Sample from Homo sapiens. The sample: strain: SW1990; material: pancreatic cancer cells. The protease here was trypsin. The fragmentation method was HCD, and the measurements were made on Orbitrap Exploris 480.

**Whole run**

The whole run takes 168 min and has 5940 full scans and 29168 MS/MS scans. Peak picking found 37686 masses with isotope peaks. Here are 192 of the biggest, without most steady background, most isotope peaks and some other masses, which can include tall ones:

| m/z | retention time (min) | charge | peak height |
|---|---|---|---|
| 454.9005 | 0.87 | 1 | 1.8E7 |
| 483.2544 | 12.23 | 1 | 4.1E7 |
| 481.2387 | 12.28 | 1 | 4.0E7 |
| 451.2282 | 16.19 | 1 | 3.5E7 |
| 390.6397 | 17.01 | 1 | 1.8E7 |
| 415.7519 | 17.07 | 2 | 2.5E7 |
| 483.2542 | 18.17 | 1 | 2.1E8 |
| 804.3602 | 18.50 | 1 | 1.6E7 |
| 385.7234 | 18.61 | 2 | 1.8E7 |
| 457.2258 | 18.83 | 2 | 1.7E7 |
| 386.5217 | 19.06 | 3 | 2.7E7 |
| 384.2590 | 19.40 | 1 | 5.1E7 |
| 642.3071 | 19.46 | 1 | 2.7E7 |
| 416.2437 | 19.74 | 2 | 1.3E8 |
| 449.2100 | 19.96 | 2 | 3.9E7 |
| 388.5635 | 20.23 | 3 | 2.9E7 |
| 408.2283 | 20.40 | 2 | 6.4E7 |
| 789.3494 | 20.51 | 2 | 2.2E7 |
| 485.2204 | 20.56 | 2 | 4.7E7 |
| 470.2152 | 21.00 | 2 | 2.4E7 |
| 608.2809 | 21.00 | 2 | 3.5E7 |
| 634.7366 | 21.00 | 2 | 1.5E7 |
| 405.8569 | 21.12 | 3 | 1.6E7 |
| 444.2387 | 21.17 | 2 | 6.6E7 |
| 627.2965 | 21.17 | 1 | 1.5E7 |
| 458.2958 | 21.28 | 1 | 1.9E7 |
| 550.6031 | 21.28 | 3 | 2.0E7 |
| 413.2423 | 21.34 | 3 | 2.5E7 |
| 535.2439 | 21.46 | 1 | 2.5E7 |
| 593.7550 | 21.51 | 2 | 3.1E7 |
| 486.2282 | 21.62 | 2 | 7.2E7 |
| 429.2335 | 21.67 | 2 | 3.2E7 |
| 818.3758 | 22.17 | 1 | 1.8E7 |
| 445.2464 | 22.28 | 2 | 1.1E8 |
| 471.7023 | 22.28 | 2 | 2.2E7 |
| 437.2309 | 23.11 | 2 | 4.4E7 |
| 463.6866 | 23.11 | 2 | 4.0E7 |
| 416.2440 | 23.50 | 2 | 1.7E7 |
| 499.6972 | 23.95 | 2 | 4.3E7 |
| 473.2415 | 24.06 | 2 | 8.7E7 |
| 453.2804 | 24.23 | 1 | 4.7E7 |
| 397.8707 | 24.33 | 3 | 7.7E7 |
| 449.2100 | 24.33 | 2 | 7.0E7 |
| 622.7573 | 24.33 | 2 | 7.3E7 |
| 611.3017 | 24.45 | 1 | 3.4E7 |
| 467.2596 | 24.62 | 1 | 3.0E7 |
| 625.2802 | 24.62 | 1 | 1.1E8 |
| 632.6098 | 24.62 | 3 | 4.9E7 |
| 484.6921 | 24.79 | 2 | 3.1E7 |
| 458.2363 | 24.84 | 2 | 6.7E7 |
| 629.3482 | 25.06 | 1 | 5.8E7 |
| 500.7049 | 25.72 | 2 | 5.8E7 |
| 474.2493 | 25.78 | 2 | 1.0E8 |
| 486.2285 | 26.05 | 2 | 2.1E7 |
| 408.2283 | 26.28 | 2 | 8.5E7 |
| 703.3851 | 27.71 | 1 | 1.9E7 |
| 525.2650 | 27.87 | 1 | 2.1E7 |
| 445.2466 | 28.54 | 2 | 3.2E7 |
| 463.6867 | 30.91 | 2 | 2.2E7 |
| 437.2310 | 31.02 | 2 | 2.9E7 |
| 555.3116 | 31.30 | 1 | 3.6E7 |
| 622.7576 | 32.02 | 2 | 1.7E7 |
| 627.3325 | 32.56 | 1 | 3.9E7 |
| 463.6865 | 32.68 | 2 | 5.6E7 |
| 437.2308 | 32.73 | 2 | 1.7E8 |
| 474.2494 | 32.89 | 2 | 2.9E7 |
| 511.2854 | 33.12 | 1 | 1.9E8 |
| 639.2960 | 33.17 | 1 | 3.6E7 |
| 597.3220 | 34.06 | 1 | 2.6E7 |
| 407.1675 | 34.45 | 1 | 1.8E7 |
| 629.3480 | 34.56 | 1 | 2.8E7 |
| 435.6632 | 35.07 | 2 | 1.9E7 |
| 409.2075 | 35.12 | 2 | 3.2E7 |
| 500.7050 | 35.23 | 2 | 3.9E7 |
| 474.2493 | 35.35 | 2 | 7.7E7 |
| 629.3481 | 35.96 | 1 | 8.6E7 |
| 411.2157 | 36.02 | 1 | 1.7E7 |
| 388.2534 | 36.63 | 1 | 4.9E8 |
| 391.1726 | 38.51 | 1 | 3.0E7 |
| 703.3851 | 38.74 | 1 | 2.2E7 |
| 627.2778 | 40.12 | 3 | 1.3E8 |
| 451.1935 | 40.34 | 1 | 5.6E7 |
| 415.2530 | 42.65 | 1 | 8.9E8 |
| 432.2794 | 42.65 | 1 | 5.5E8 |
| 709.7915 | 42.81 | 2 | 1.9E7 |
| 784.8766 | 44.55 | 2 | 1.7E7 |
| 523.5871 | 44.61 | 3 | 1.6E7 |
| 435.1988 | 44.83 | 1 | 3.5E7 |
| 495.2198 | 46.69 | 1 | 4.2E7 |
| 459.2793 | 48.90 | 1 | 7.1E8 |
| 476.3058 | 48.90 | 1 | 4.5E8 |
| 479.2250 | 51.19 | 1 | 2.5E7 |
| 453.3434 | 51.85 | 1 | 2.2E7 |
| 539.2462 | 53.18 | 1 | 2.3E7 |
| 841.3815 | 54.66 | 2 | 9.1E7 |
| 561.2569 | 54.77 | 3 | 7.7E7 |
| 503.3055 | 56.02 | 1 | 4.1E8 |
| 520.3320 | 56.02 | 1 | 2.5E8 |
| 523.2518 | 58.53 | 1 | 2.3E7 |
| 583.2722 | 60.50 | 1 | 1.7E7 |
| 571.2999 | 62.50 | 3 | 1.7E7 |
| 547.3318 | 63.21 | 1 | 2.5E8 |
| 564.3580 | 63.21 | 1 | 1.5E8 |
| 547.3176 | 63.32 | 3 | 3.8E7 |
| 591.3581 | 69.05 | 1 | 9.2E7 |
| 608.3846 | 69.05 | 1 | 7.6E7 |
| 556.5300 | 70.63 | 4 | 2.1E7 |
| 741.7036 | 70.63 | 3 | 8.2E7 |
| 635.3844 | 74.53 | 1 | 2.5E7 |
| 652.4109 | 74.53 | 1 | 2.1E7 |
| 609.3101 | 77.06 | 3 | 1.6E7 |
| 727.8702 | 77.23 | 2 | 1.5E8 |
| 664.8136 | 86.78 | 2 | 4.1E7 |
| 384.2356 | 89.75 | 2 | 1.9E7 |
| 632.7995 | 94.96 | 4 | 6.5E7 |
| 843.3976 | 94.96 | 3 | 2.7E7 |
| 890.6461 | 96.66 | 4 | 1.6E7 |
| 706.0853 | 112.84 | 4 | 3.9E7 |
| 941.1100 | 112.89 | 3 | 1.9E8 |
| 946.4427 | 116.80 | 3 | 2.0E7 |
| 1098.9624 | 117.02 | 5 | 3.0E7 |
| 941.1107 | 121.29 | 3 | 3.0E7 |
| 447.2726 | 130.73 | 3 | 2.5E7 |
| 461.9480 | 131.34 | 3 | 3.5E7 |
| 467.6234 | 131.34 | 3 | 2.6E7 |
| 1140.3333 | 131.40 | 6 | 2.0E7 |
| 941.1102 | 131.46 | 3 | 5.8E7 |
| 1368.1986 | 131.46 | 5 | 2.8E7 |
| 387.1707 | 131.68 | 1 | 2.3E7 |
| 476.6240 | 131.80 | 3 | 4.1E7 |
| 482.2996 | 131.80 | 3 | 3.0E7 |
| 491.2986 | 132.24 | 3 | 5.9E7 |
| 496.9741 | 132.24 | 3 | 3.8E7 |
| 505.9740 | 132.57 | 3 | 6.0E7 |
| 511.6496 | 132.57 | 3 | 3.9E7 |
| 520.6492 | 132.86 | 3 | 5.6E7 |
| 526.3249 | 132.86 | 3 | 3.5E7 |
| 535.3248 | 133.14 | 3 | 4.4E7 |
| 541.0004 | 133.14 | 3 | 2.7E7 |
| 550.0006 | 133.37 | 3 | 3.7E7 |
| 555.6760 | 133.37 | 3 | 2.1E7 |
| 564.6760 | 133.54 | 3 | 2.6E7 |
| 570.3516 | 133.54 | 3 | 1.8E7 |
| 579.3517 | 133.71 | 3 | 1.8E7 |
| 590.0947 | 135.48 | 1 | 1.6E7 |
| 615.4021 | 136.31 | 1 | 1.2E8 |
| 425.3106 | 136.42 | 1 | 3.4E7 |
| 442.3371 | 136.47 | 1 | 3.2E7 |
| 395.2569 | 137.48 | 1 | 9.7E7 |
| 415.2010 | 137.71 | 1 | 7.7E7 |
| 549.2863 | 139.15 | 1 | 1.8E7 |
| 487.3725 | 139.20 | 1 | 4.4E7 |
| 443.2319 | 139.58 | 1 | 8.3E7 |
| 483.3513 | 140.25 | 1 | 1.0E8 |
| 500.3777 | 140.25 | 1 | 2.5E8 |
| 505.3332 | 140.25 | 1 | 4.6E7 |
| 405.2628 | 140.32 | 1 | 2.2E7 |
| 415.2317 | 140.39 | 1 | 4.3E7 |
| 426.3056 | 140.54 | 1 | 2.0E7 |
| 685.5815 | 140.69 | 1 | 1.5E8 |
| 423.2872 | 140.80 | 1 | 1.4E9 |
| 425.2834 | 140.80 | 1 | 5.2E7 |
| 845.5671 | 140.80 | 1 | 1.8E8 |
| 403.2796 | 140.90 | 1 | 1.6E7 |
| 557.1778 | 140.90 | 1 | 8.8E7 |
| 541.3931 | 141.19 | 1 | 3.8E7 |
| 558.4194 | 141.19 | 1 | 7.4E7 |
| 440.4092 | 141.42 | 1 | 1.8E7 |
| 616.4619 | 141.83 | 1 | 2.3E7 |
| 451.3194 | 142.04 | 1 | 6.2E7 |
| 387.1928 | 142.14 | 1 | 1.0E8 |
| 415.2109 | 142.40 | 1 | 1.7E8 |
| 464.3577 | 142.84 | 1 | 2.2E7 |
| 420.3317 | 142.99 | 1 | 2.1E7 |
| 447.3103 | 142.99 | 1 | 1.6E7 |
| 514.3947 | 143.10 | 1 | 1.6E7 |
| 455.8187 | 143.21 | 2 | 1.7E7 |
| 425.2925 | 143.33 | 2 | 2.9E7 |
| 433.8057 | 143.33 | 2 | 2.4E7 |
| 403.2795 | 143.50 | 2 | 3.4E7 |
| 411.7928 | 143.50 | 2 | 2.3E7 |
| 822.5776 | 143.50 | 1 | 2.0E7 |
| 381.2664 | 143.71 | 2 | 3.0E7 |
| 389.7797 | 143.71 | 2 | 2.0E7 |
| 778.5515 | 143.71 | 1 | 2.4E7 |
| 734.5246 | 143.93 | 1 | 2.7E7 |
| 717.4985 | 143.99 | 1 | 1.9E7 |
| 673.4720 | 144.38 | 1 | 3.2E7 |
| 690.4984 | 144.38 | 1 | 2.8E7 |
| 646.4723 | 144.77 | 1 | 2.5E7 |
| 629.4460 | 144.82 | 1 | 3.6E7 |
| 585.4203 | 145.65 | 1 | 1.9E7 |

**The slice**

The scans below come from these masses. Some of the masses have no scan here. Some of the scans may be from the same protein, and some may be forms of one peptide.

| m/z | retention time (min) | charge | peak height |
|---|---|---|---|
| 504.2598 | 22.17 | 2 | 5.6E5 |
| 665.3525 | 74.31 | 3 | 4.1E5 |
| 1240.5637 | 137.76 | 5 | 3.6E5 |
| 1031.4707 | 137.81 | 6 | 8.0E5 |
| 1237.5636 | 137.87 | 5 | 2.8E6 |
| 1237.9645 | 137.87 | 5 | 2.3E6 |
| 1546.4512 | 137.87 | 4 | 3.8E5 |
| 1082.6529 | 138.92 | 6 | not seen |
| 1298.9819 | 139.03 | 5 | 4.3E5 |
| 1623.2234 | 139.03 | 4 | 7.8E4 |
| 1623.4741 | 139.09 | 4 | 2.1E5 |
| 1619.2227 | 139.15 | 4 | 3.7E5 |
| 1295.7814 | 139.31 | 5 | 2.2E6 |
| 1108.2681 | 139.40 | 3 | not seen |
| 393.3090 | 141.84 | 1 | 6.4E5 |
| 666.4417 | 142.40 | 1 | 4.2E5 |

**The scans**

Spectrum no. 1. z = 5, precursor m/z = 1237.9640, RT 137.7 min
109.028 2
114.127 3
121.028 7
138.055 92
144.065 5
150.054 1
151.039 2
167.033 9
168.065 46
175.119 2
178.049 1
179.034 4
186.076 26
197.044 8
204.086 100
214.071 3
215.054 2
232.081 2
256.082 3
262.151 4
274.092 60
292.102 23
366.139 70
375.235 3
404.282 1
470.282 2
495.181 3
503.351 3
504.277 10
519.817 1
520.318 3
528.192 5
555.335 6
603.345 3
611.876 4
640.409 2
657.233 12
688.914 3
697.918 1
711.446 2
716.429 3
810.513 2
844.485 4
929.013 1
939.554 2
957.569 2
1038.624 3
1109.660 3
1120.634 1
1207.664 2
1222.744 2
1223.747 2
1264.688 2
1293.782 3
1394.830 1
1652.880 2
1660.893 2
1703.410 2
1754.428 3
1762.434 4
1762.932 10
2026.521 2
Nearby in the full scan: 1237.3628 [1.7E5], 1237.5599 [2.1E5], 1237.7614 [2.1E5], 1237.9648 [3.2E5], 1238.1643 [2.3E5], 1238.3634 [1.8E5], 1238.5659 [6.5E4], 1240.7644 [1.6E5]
Suggested sequence: [+304.2071]-VVHAVEVALATFNAESNGSYLQLVEISR with an N-glycan of about 2864 Da, composition not settled, taking the precursor as the M+1 isotope peak, 0.90
Annotated peaks:
138.055  HexNAc fragment
144.065  HexNAc fragment
168.065  HexNAc-2H2O
175.119  y(1)
186.076  HexNAc-H2O
204.086  HexNAc
262.151  y(2)
366.139  HexHexNAc
375.235  y(3)
404.282  b(1)
470.282  b(6)++
503.351  b(2)
504.277  y(4)
519.817  b(7)++
528.192  Hex2HexNAc
555.335  b(8)++
603.345  y(5)
611.876  b(9)++
640.409  b(3)
688.914  b(11)-H2O++
697.918  b(11)++
711.446  b(4)
716.429  y(6)
810.513  b(5)
844.485  y(7)
939.554  b(6)
957.569  y(8)
1038.624  b(7)
1109.660  b(8)
1120.634  y(9)
1207.664  y(10)
1222.744  b(9)
1223.747  b(9) iso1
1264.688  y(11)
1293.782  b(10)
1394.830  b(11)
1660.893  Y0++
1762.434  Y1++
1762.932  Y1++ iso1

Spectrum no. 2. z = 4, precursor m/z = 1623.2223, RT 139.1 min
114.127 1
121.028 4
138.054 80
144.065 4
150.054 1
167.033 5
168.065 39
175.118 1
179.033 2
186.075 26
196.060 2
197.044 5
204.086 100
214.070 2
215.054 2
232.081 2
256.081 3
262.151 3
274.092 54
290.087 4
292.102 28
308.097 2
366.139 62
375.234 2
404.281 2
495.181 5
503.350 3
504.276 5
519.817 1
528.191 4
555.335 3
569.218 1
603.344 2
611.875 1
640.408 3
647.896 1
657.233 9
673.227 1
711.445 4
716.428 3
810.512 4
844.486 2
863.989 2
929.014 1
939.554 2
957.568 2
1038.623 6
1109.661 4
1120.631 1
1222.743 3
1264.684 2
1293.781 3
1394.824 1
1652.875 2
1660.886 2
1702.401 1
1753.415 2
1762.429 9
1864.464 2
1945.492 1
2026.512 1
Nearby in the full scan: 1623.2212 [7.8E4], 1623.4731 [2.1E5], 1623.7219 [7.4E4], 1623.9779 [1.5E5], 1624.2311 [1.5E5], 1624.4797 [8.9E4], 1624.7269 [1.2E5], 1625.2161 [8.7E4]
Suggested sequence: [+304.2071]-VVHAVEVALATFNAESN[+3168.0904]GSYLQLVEISR via the M+1 peak, 0.90
Annotated peaks:
138.054  HexNAc fragment
144.065  HexNAc fragment
168.065  HexNAc-2H2O
175.118  y(1)
186.075  HexNAc-H2O
204.086  HexNAc
262.151  y(2)
274.092  NeuAc-H2O
290.087  NeuGc-H2O
292.102  NeuAc
308.097  NeuGc
366.139  HexHexNAc
375.234  y(3)
404.281  b(1)
503.350  b(2)
504.276  y(4)
519.817  b(7)++
528.191  Hex2HexNAc
555.335  b(8)++
603.344  y(5)
611.875  b(9)++
640.408  b(3)
657.233  HexHexNAcNeuAc
711.445  b(4)
716.428  y(6)
810.512  b(5)
844.486  y(7)
863.989  b(14)++
939.554  b(6)
957.568  y(8)
1038.623  b(7)
1109.661  b(8)
1120.631  y(9)
1222.743  b(9)
1264.684  y(11)
1293.781  b(10)
1394.824  b(11)
1660.886  Y0++
1762.429  Y1++

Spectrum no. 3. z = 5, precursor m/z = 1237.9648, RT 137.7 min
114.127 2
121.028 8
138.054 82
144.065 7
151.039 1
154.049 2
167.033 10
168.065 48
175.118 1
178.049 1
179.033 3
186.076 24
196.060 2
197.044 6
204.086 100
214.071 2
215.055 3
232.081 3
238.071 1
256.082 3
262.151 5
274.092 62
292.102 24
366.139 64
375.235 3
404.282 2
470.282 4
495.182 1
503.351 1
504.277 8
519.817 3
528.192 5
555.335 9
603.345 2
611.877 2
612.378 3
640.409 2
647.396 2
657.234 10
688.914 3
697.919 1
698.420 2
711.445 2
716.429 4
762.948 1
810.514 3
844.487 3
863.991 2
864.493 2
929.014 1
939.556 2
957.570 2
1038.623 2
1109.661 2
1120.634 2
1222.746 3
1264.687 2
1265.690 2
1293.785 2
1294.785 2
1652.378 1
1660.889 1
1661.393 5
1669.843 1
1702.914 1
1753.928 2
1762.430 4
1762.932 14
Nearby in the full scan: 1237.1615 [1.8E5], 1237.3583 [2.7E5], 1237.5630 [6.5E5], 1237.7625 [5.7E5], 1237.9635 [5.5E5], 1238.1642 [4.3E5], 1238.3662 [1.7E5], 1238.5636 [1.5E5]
Suggested sequence: [+304.2071]-VVHAVEVALATFNAESNGSYLQLVEISR carrying about 2864 Da of N-glycan of unsettled composition, taking the precursor as the M+1 isotope peak, 0.90
Annotated peaks:
138.054  HexNAc fragment
144.065  HexNAc fragment
168.065  HexNAc-2H2O
175.118  y(1)
186.076  HexNAc-H2O
204.086  HexNAc
262.151  y(2)
366.139  HexHexNAc
375.235  y(3)
404.282  b(1)
470.282  b(6)++
503.351  b(2)
504.277  y(4)
519.817  b(7)++
528.192  Hex2HexNAc
555.335  b(8)++
603.345  y(5)
611.877  b(9)++
612.378  b(9)++ iso1
640.409  b(3)
647.396  b(10)++
688.914  b(11)-H2O++
697.919  b(11)++
698.420  y(6)-H2O
711.445  b(4)
716.429  y(6)
810.514  b(5)
844.487  y(7)
863.991  b(14)++
864.493  b(14)++ iso1
939.556  b(6)
957.570  y(8)
1038.623  b(7)
1109.661  b(8)
1120.634  y(9)
1222.746  b(9)
1264.687  y(11)
1265.690  y(11) iso1
1293.785  b(10)
1294.785  b(10) iso1
1660.889  Y0++
1661.393  Y0++ iso1
1762.430  Y1++
1762.932  Y1++ iso1

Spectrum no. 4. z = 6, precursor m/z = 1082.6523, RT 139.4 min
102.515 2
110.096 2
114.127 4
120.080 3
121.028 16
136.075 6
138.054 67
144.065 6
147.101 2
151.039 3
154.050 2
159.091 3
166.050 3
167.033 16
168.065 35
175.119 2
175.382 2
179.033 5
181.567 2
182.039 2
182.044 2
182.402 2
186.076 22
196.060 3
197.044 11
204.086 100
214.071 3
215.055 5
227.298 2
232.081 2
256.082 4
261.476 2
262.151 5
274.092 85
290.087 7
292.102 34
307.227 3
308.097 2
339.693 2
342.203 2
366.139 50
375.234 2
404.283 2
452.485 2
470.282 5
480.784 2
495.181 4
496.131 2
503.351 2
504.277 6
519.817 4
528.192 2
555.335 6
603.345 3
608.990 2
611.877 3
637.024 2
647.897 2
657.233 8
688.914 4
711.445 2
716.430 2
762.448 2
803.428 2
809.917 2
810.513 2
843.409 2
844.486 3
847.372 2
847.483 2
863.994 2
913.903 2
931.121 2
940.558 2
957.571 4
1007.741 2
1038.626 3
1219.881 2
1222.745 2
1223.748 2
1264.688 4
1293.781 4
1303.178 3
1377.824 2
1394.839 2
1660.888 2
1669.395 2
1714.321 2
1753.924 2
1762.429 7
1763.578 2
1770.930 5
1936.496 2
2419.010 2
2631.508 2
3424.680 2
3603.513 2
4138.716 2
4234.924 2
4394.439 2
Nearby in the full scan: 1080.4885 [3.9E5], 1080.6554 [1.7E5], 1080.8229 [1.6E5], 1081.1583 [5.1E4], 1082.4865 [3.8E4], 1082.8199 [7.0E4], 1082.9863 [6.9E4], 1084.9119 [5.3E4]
Suggested sequence: [+304.2071]-VVHAVEVALATFNAESN[+3168.0904]GSYLQLVEISR via the M+2 peak, 0.90
Annotated peaks:
120.080  immonium F
136.075  immonium Y
138.054  HexNAc fragment
144.065  HexNAc fragment
168.065  HexNAc-2H2O
175.119  y(1)
186.076  HexNAc-H2O
204.086  HexNAc
262.151  y(2)
274.092  NeuAc-H2O
290.087  NeuGc-H2O
292.102  NeuAc
308.097  NeuGc
342.203  internal LVE
366.139  HexHexNAc
375.234  y(3)
404.283  b(1)
470.282  b(6)++
503.351  b(2)
504.277  y(4)
519.817  b(7)++
528.192  Hex2HexNAc
555.335  b(8)++
603.345  y(5)
611.877  b(9)++
657.233  HexHexNAcNeuAc
688.914  b(11)-H2O++
711.445  b(4)
716.430  y(6)
762.448  b(12)-H2O++
810.513  b(5)
844.486  y(7)
863.994  b(14)++
957.571  y(8)
1038.626  b(7)
1222.745  b(9)
1223.748  b(9) iso1
1264.688  y(11)
1293.781  b(10)
1303.178  b(22)++
1394.839  b(11)
1660.888  Y0++
1762.429  Y1++

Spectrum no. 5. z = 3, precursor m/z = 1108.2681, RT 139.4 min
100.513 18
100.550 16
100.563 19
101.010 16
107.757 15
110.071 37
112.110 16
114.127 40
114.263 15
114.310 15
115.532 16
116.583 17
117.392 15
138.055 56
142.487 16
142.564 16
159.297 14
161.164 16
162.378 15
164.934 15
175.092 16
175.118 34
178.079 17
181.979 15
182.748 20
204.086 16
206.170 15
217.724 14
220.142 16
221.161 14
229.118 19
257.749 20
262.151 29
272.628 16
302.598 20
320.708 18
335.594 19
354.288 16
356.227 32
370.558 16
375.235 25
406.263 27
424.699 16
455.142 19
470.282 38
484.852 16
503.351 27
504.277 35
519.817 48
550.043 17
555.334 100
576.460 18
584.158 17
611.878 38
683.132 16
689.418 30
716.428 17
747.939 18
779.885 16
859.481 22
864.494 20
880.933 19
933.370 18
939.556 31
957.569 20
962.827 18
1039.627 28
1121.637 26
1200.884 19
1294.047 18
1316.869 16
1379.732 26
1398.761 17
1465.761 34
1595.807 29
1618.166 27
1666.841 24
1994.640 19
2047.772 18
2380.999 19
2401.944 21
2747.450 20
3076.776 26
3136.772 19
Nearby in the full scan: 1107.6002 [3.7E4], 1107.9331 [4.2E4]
Suggested sequence: [+304.2071]-VVHAVEVALATFNAESNGSYLQLVEISR via the M+2 peak, 0.90
Annotated peaks:
110.071  immonium H
175.118  y(1)
262.151  y(2)
320.708  b(3)++
356.227  b(4)++
375.235  y(3)
470.282  b(6)++
503.351  b(2)
504.277  y(4)
519.817  b(7)++
555.334  b(8)++
611.878  b(9)++
716.428  y(6)
939.556  b(6)
957.569  y(8)
1465.761  y(13)

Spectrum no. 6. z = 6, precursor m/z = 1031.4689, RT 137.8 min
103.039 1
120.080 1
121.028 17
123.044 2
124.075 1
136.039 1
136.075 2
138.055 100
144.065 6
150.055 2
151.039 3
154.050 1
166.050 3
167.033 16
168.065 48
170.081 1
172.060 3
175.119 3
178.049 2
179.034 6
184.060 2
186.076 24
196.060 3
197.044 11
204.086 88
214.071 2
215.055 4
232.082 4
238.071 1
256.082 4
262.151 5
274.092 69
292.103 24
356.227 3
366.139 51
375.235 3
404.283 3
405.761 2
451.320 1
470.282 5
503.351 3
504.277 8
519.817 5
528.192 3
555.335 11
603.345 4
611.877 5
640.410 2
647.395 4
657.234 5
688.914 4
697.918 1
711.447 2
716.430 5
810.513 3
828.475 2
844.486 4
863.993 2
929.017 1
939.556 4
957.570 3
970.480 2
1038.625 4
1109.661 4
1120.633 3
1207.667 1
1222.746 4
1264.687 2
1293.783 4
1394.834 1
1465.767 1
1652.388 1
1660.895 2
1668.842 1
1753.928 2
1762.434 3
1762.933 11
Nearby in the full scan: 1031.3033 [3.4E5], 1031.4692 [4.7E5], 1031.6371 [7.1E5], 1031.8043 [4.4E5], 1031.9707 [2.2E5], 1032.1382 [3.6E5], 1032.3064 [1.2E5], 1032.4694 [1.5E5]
Suggested sequence: [+304.2071]-VVHAVEVALATFNAESN[+2861.0001]GSYLQLVEISR via the M+2 peak, 0.90
Annotated peaks:
120.080  immonium F
136.075  immonium Y
138.055  HexNAc fragment
144.065  HexNAc fragment
168.065  HexNAc-2H2O
175.119  y(1)
186.076  HexNAc-H2O
204.086  HexNAc
262.151  y(2)
274.092  NeuAc-H2O
292.103  NeuAc
356.227  b(4)++
366.139  HexHexNAc
375.235  y(3)
404.283  b(1)
405.761  b(5)++
470.282  b(6)++
503.351  b(2)
504.277  y(4)
519.817  b(7)++
528.192  Hex2HexNAc
555.335  b(8)++
603.345  y(5)
611.877  b(9)++
640.410  b(3)
647.395  b(10)++
657.234  HexHexNAcNeuAc
688.914  b(11)-H2O++
697.918  b(11)++
711.447  b(4)
716.430  y(6)
810.513  b(5)
828.475  b(13)++
844.486  y(7)
863.993  b(14)++
939.556  b(6)
957.570  y(8)
1038.625  b(7)
1109.661  b(8)
1120.633  y(9)
1207.667  y(10)
1222.746  b(9)
1264.687  y(11)
1293.783  b(10)
1394.834  b(11)
1465.767  y(13)
1660.895  Y0++
1762.434  Y1++
1762.933  Y1++ iso1

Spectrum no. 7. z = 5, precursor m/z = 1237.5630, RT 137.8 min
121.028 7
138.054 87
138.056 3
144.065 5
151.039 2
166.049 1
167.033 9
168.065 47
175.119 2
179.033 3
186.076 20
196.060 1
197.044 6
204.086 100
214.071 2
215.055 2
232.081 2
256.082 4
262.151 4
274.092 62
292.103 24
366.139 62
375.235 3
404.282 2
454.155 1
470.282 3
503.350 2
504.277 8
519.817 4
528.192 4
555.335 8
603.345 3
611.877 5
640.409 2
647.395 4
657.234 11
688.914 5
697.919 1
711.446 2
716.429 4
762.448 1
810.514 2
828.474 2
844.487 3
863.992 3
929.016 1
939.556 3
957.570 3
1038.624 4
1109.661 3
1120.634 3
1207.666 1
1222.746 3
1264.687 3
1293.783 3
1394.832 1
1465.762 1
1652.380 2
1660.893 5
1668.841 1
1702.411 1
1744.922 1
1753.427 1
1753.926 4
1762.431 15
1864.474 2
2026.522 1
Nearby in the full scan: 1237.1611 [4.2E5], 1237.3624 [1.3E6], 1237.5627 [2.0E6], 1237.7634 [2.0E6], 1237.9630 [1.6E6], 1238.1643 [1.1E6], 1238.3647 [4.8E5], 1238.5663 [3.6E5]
Suggested sequence: [+304.2071]-VVHAVEVALATFNAESN[+2861.0001]GSYLQLVEISR via the M+2 peak, 0.90
Annotated peaks:
138.054  HexNAc fragment
144.065  HexNAc fragment
168.065  HexNAc-2H2O
175.119  y(1)
186.076  HexNAc-H2O
204.086  HexNAc
262.151  y(2)
274.092  NeuAc-H2O
292.103  NeuAc
366.139  HexHexNAc
375.235  y(3)
404.282  b(1)
470.282  b(6)++
503.350  b(2)
504.277  y(4)
519.817  b(7)++
528.192  Hex2HexNAc
555.335  b(8)++
603.345  y(5)
611.877  b(9)++
640.409  b(3)
647.395  b(10)++
657.234  HexHexNAcNeuAc
688.914  b(11)-H2O++
697.919  b(11)++
711.446  b(4)
716.429  y(6)
762.448  b(12)-H2O++
810.514  b(5)
828.474  b(13)++
844.487  y(7)
863.992  b(14)++
939.556  b(6)
957.570  y(8)
1038.624  b(7)
1109.661  b(8)
1120.634  y(9)
1207.666  y(10)
1222.746  b(9)
1264.687  y(11)
1293.783  b(10)
1394.832  b(11)
1465.762  y(13)
1660.893  Y0++
1762.431  Y1++

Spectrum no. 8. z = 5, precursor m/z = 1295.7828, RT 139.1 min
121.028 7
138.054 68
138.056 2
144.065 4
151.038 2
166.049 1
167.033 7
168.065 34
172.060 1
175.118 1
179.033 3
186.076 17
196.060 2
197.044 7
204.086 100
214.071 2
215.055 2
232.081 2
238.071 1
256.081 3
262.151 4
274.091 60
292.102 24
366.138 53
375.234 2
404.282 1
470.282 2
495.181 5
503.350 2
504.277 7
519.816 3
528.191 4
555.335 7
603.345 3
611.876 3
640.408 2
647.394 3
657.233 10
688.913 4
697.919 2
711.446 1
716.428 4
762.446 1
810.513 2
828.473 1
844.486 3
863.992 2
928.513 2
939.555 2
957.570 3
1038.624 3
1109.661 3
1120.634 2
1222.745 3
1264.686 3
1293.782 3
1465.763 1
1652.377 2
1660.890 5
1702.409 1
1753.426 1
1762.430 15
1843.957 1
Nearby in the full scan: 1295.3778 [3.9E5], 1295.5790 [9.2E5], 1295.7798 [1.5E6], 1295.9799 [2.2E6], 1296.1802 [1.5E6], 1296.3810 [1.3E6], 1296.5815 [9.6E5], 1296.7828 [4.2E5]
Suggested sequence: [+304.2071]-VVHAVEVALATFNAESN[+3152.0955]GSYLQLVEISR via the M+2 peak, 0.90
Annotated peaks:
138.054  HexNAc fragment
144.065  HexNAc fragment
168.065  HexNAc-2H2O
175.118  y(1)
186.076  HexNAc-H2O
204.086  HexNAc
262.151  y(2)
274.091  NeuAc-H2O
292.102  NeuAc
366.138  HexHexNAc
375.234  y(3)
404.282  b(1)
470.282  b(6)++
503.350  b(2)
504.277  y(4)
519.816  b(7)++
528.191  Hex2HexNAc
555.335  b(8)++
603.345  y(5)
611.876  b(9)++
640.408  b(3)
647.394  b(10)++
657.233  HexHexNAcNeuAc
688.913  b(11)-H2O++
697.919  b(11)++
711.446  b(4)
716.428  y(6)
762.446  b(12)-H2O++
810.513  b(5)
828.473  b(13)++
844.486  y(7)
863.992  b(14)++
928.513  b(15)++
939.555  b(6)
957.570  y(8)
1038.624  b(7)
1109.661  b(8)
1120.634  y(9)
1222.745  b(9)
1264.686  y(11)
1293.782  b(10)
1465.763  y(13)
1660.890  Y0++
1762.430  Y1++

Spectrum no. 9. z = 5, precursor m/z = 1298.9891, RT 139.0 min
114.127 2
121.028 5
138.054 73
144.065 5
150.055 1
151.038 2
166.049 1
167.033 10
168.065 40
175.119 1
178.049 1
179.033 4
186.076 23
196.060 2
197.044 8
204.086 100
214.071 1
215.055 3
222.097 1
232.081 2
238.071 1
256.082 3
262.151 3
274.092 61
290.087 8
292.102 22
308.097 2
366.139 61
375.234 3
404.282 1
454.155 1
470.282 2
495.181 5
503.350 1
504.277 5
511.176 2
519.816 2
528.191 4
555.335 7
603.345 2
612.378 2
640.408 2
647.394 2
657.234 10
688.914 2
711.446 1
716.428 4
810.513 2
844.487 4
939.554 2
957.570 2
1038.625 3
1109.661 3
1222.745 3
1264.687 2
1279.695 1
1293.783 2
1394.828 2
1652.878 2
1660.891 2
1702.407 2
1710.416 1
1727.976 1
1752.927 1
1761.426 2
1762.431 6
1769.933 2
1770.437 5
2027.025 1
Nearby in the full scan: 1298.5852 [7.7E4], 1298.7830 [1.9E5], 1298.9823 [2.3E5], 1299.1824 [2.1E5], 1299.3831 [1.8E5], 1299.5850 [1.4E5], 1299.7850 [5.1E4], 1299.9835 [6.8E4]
Suggested sequence: [+304.2071]-VVHAVEVALATFNAESN[+3168.0904]GSYLQLVEISR via the M+2 peak, 0.90
Annotated peaks:
138.054  HexNAc fragment
144.065  HexNAc fragment
168.065  HexNAc-2H2O
175.119  y(1)
186.076  HexNAc-H2O
204.086  HexNAc
262.151  y(2)
274.092  NeuAc-H2O
290.087  NeuGc-H2O
292.102  NeuAc
308.097  NeuGc
366.139  HexHexNAc
375.234  y(3)
404.282  b(1)
470.282  b(6)++
503.350  b(2)
504.277  y(4)
519.816  b(7)++
528.191  Hex2HexNAc
555.335  b(8)++
603.345  y(5)
640.408  b(3)
647.394  b(10)++
657.234  HexHexNAcNeuAc
688.914  b(11)-H2O++
711.446  b(4)
716.428  y(6)
810.513  b(5)
844.487  y(7)
939.554  b(6)
957.570  y(8)
1038.625  b(7)
1109.661  b(8)
1222.745  b(9)
1264.687  y(11)
1293.783  b(10)
1394.828  b(11)
1660.891  Y0++
1762.431  Y1++

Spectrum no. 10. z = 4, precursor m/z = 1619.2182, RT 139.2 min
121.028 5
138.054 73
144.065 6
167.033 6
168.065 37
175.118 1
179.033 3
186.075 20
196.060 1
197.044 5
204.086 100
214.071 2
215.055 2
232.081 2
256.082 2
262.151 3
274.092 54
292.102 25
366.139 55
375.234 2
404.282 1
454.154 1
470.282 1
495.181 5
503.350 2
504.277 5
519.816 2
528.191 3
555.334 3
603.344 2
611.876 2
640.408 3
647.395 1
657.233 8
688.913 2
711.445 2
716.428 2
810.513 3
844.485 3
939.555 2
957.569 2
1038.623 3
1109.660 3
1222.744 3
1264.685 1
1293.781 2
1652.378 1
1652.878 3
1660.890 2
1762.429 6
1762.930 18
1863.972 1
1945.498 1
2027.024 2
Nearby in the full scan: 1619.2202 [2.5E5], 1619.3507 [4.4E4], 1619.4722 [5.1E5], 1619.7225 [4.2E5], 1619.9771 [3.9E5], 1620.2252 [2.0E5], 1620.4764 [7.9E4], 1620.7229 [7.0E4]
Suggested sequence: [+304.2071]-VVHAVEVALATFNAESN[+3152.0955]GSYLQLVEISR via the M+1 peak, 0.90
Annotated peaks:
138.054  HexNAc fragment
144.065  HexNAc fragment
168.065  HexNAc-2H2O
175.118  y(1)
186.075  HexNAc-H2O
204.086  HexNAc
262.151  y(2)
274.092  NeuAc-H2O
292.102  NeuAc
366.139  HexHexNAc
375.234  y(3)
404.282  b(1)
470.282  b(6)++
503.350  b(2)
504.277  y(4)
519.816  b(7)++
528.191  Hex2HexNAc
555.334  b(8)++
603.344  y(5)
611.876  b(9)++
640.408  b(3)
647.395  b(10)++
657.233  HexHexNAcNeuAc
688.913  b(11)-H2O++
711.445  b(4)
716.428  y(6)
810.513  b(5)
844.485  y(7)
939.555  b(6)
957.569  y(8)
1038.623  b(7)
1109.660  b(8)
1222.744  b(9)
1264.685  y(11)
1293.781  b(10)
1660.890  Y0++
1762.429  Y1++
1762.930  Y1++ iso1
1863.972  Y2++

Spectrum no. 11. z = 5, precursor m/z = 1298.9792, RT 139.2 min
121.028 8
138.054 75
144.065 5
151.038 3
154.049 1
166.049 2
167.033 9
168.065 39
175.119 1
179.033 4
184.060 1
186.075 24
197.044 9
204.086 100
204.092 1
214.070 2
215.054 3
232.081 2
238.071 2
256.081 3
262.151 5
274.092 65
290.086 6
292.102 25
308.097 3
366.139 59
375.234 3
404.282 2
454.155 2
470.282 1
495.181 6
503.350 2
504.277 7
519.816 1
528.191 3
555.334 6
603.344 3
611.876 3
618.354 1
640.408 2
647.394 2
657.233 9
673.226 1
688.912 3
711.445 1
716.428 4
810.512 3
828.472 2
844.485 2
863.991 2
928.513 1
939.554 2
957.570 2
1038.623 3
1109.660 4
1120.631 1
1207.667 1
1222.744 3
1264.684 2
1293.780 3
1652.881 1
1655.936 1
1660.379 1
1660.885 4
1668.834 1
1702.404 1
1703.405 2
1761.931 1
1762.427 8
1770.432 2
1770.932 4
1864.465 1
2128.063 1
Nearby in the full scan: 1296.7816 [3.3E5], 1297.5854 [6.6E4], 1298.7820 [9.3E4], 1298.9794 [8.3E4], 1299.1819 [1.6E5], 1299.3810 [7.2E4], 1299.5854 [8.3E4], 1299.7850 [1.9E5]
Suggested sequence: [+304.2071]-VVHAVEVALATFNAESN[+3168.0904]GSYLQLVEISR via the M+2 peak, 0.90
Annotated peaks:
138.054  HexNAc fragment
144.065  HexNAc fragment
168.065  HexNAc-2H2O
175.119  y(1)
186.075  HexNAc-H2O
204.086  HexNAc
262.151  y(2)
274.092  NeuAc-H2O
290.086  NeuGc-H2O
292.102  NeuAc
308.097  NeuGc
366.139  HexHexNAc
375.234  y(3)
404.282  b(1)
470.282  b(6)++
503.350  b(2)
504.277  y(4)
519.816  b(7)++
528.191  Hex2HexNAc
555.334  b(8)++
603.344  y(5)
611.876  b(9)++
640.408  b(3)
647.394  b(10)++
657.233  HexHexNAcNeuAc
688.912  b(11)-H2O++
711.445  b(4)
716.428  y(6)
810.512  b(5)
828.472  b(13)++
844.485  y(7)
863.991  b(14)++
928.513  b(15)++
939.554  b(6)
957.570  y(8)
1038.623  b(7)
1109.660  b(8)
1120.631  y(9)
1207.667  y(10)
1222.744  b(9)
1264.684  y(11)
1293.780  b(10)
1655.936  b(13)
1660.885  Y0++
1762.427  Y1++

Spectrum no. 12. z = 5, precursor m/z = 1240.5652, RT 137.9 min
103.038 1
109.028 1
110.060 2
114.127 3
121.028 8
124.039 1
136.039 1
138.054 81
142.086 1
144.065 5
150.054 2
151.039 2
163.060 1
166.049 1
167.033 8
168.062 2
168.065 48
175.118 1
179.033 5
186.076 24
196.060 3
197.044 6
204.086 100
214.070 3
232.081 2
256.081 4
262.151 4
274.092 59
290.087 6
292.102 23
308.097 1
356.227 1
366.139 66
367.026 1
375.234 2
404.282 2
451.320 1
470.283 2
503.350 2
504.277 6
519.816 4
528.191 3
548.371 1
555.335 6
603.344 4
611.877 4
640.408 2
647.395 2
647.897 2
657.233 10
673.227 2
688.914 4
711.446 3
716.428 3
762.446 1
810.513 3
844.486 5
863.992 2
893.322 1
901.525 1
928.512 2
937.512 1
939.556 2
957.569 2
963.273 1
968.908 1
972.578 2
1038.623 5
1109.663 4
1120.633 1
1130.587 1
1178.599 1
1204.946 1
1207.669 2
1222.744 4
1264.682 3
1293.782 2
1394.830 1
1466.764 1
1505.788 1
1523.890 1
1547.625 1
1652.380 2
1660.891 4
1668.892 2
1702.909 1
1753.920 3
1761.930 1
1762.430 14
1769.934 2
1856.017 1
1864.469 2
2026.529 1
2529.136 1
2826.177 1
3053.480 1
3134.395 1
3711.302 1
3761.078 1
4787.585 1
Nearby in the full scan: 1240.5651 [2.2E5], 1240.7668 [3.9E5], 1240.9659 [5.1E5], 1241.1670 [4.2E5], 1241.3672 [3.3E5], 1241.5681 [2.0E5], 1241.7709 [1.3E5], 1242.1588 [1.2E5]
Suggested sequence: [+304.2071]-VVHAVEVALATFNAESN[+2876.9950]GSYLQLVEISR via the M+1 peak, 0.90
Annotated peaks:
138.054  HexNAc fragment
144.065  HexNAc fragment
168.065  HexNAc-2H2O
175.118  y(1)
186.076  HexNAc-H2O
204.086  HexNAc
262.151  y(2)
274.092  NeuAc-H2O
290.087  NeuGc-H2O
292.102  NeuAc
308.097  NeuGc
356.227  b(4)++
366.139  HexHexNAc
375.234  y(3)
404.282  b(1)
470.283  b(6)++
503.350  b(2)
504.277  y(4)
519.816  b(7)++
528.191  Hex2HexNAc
555.335  b(8)++
603.344  y(5)
611.877  b(9)++
640.408  b(3)
647.395  b(10)++
647.897  b(10)++ iso1
657.233  HexHexNAcNeuAc
688.914  b(11)-H2O++
711.446  b(4)
716.428  y(6)
762.446  b(12)-H2O++
810.513  b(5)
844.486  y(7)
863.992  b(14)++
928.512  b(15)++
939.556  b(6)
957.569  y(8)
1038.623  b(7)
1109.663  b(8)
1120.633  y(9)
1207.669  y(10)
1222.744  b(9)
1264.682  y(11)
1293.782  b(10)
1394.830  b(11)
1523.890  b(12)-H2O
1660.891  Y0++
1762.430  Y1++
1856.017  b(15)

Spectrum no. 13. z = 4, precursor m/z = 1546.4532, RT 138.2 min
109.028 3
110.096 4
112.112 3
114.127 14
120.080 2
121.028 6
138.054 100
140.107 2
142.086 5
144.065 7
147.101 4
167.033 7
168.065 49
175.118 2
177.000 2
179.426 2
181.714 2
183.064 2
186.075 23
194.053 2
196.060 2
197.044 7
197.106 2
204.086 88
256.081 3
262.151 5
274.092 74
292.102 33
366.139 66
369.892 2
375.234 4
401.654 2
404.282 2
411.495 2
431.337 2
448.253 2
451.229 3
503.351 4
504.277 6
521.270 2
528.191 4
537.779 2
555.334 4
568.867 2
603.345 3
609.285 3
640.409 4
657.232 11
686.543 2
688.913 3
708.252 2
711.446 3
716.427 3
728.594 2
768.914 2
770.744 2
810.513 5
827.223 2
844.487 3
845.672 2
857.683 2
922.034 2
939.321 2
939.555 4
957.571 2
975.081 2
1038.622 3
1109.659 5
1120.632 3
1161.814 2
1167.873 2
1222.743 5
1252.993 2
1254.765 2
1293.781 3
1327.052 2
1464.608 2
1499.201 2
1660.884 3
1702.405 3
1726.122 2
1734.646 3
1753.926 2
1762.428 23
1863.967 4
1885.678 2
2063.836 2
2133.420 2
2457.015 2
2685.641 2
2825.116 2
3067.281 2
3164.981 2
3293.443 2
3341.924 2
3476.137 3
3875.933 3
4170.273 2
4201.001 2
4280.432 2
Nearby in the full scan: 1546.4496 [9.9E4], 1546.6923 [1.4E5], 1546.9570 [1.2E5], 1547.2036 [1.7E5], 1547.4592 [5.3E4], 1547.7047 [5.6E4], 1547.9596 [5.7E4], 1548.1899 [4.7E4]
Suggested sequence: [+304.2071]-VVHAVEVALATFNAESN[+2861.0001]GSYLQLVEISR via the M+1 peak, 0.90
Annotated peaks:
120.080  immonium F
138.054  HexNAc fragment
144.065  HexNAc fragment
168.065  HexNAc-2H2O
175.118  y(1)
186.075  HexNAc-H2O
204.086  HexNAc
262.151  y(2)
274.092  NeuAc-H2O
292.102  NeuAc
366.139  HexHexNAc
375.234  y(3)
404.282  b(1)
503.351  b(2)
504.277  y(4)
528.191  Hex2HexNAc
555.334  b(8)++
603.345  y(5)
640.409  b(3)
657.232  HexHexNAcNeuAc
688.913  b(11)-H2O++
711.446  b(4)
716.427  y(6)
810.513  b(5)
844.487  y(7)
939.555  b(6)
957.571  y(8)
1038.622  b(7)
1109.659  b(8)
1120.632  y(9)
1222.743  b(9)
1293.781  b(10)
1660.884  Y0++
1762.428  Y1++
1863.967  Y2++

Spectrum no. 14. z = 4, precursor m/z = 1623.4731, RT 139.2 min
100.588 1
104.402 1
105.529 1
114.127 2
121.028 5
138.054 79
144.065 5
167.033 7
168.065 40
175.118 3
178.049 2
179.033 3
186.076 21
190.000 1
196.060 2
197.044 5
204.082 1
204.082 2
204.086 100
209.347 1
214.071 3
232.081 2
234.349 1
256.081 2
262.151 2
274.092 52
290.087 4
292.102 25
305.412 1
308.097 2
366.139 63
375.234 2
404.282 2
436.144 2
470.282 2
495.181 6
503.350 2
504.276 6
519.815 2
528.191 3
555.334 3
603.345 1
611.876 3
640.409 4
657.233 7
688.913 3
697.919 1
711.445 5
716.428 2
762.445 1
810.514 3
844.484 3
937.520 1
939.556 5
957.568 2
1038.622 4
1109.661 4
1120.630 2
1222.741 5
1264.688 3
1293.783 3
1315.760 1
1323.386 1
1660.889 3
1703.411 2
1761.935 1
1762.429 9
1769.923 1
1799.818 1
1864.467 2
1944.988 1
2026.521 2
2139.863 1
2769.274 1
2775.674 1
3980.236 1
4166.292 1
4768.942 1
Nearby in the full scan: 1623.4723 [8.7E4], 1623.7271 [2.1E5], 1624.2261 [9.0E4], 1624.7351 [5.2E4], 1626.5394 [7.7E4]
Suggested sequence: [+304.2071]-VVHAVEVALATFNAESN[+3168.0904]GSYLQLVEISR via the M+2 peak, 0.90
Annotated peaks:
138.054  HexNAc fragment
144.065  HexNAc fragment
168.065  HexNAc-2H2O
175.118  y(1)
186.076  HexNAc-H2O
204.086  HexNAc
262.151  y(2)
274.092  NeuAc-H2O
290.087  NeuGc-H2O
292.102  NeuAc
308.097  NeuGc
366.139  HexHexNAc
375.234  y(3)
404.282  b(1)
470.282  b(6)++
503.350  b(2)
504.276  y(4)
519.815  b(7)++
528.191  Hex2HexNAc
555.334  b(8)++
603.345  y(5)
611.876  b(9)++
640.409  b(3)
657.233  HexHexNAcNeuAc
688.913  b(11)-H2O++
697.919  b(11)++
711.445  b(4)
716.428  y(6)
762.445  b(12)-H2O++
810.514  b(5)
844.484  y(7)
939.556  b(6)
957.568  y(8)
1038.622  b(7)
1109.661  b(8)
1120.630  y(9)
1222.741  b(9)
1264.688  y(11)
1293.783  b(10)
1660.889  Y0++
1762.429  Y1++
1944.988  Y3++

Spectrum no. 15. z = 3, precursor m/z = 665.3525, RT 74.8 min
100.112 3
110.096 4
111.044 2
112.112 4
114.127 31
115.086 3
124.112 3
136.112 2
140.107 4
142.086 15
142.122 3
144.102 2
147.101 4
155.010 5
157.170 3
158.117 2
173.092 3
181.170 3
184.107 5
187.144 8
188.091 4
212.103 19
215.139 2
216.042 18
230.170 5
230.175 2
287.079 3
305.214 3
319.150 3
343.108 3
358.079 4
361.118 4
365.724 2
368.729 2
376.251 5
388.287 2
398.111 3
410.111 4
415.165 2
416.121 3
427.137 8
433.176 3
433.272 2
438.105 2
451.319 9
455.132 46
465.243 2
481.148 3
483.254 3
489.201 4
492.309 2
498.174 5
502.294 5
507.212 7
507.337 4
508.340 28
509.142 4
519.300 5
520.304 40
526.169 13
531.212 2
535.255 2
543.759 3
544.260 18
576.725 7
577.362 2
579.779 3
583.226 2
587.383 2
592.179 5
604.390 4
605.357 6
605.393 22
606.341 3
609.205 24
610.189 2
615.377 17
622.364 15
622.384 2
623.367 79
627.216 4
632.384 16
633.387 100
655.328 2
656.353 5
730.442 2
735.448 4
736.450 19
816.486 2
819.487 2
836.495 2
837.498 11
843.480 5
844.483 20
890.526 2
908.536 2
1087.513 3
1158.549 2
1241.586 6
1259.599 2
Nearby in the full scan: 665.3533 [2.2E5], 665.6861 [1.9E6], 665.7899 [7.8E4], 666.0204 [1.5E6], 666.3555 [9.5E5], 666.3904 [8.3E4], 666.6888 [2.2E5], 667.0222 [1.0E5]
Suggested sequence: [+304.2071]-AGSLPNY[+79.9663]ATINGK[+304.2071], 0.90
Annotated peaks:
216.042  immonium Y(ph)
305.214  intact tag
376.251  b(1)
398.111  internal Y[+79.9663]AT-H2O
416.121  internal Y[+79.9663]AT
433.272  b(2)
451.319  y(1)
455.132  internal PNY[+79.9663]
492.309  a(3)
502.294  b(3)-H2O
508.340  y(2)
520.304  b(3)
526.169  internal PNY[+79.9663]A
605.357  y(3)-NH3
605.393  a(4)
615.377  b(4)-H2O
622.384  y(3)
627.216  internal PNY[+79.9663]AT
633.387  b(4)
730.442  b(5)
816.486  a(6)
819.487  y(5)-NH3
844.483  b(6)
890.526  y(6)-NH3
1087.513  b(7)
1158.549  b(8)
1241.586  b(9)-H2O
1259.599  b(9)

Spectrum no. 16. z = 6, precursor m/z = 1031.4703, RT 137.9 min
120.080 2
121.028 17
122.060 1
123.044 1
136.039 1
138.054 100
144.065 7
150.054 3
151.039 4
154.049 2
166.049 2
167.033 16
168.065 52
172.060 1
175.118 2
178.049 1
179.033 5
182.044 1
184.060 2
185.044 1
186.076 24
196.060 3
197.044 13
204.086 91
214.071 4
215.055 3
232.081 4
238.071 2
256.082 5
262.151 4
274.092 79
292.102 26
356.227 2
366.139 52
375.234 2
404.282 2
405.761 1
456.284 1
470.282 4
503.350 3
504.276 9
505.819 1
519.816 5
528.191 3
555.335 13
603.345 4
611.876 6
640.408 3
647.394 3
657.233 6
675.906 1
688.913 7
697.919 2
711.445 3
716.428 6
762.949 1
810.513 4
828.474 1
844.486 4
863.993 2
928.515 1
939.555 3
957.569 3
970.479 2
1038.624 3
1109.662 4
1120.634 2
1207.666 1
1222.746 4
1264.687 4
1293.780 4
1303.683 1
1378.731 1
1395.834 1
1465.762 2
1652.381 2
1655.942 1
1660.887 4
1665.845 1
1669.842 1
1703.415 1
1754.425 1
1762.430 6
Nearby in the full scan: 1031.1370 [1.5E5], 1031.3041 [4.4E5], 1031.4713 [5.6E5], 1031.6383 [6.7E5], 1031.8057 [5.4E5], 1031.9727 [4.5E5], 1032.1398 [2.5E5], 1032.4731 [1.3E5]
Suggested sequence: [+304.2071]-VVHAVEVALATFNAESN[+2861.0001]GSYLQLVEISR via the M+2 peak, 0.90
Annotated peaks:
120.080  immonium F
138.054  HexNAc fragment
144.065  HexNAc fragment
168.065  HexNAc-2H2O
175.118  y(1)
186.076  HexNAc-H2O
204.086  HexNAc
262.151  y(2)
274.092  NeuAc-H2O
292.102  NeuAc
356.227  b(4)++
366.139  HexHexNAc
375.234  y(3)
404.282  b(1)
405.761  b(5)++
470.282  b(6)++
503.350  b(2)
504.276  y(4)
519.816  b(7)++
528.191  Hex2HexNAc
555.335  b(8)++
603.345  y(5)
611.876  b(9)++
640.408  b(3)
647.394  b(10)++
657.233  HexHexNAcNeuAc
688.913  b(11)-H2O++
697.919  b(11)++
711.445  b(4)
716.428  y(6)
810.513  b(5)
828.474  b(13)++
844.486  y(7)
863.993  b(14)++
928.515  b(15)++
939.555  b(6)
957.569  y(8)
1038.624  b(7)
1109.662  b(8)
1120.634  y(9)
1207.666  y(10)
1222.746  b(9)
1264.687  y(11)
1293.780  b(10)
1378.731  y(12)
1465.762  y(13)
1655.942  b(13)
1660.887  Y0++
1665.845  y(15)
1762.430  Y1++

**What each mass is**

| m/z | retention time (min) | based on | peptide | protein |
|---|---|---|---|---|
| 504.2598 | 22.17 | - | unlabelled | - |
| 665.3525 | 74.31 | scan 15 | [+304.2071]-AGSLPNY[+79.9663]ATINGK[+304.2071] | TNS1 |
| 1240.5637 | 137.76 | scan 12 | [+304.2071]-VVHAVEVALATFNAESN[+2876.9950]GSYLQLVEISR via the M+1 peak | AHSG of Bos taurus, a contaminant |
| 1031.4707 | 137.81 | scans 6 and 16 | [+304.2071]-VVHAVEVALATFNAESN[+2861.0001]GSYLQLVEISR via the M+2 peak | AHSG of Bos taurus, a contaminant |
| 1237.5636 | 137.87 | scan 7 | [+304.2071]-VVHAVEVALATFNAESN[+2861.0001]GSYLQLVEISR via the M+2 peak | AHSG of Bos taurus, a contaminant |
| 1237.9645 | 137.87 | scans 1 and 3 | [+304.2071]-VVHAVEVALATFNAESNGSYLQLVEISR carrying about 2864 Da of N-glycan of unsettled composition, taking the precursor as the M+1 isotope peak | AHSG of Bos taurus, a contaminant |
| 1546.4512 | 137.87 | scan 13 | [+304.2071]-VVHAVEVALATFNAESN[+2861.0001]GSYLQLVEISR via the M+1 peak | AHSG of Bos taurus, a contaminant |
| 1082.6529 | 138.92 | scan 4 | [+304.2071]-VVHAVEVALATFNAESN[+3168.0904]GSYLQLVEISR via the M+2 peak | AHSG of Bos taurus, a contaminant |
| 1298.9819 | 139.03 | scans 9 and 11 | [+304.2071]-VVHAVEVALATFNAESN[+3168.0904]GSYLQLVEISR via the M+2 peak | AHSG of Bos taurus, a contaminant |
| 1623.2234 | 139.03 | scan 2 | [+304.2071]-VVHAVEVALATFNAESN[+3168.0904]GSYLQLVEISR via the M+1 peak | AHSG of Bos taurus, a contaminant |
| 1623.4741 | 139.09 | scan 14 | [+304.2071]-VVHAVEVALATFNAESN[+3168.0904]GSYLQLVEISR via the M+2 peak | AHSG of Bos taurus, a contaminant |
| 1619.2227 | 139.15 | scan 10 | [+304.2071]-VVHAVEVALATFNAESN[+3152.0955]GSYLQLVEISR via the M+1 peak | AHSG of Bos taurus, a contaminant |
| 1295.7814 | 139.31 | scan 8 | [+304.2071]-VVHAVEVALATFNAESN[+3152.0955]GSYLQLVEISR via the M+2 peak | AHSG of Bos taurus, a contaminant |
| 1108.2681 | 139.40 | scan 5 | [+304.2071]-VVHAVEVALATFNAESNGSYLQLVEISR via the M+2 peak | AHSG of Bos taurus, a contaminant |
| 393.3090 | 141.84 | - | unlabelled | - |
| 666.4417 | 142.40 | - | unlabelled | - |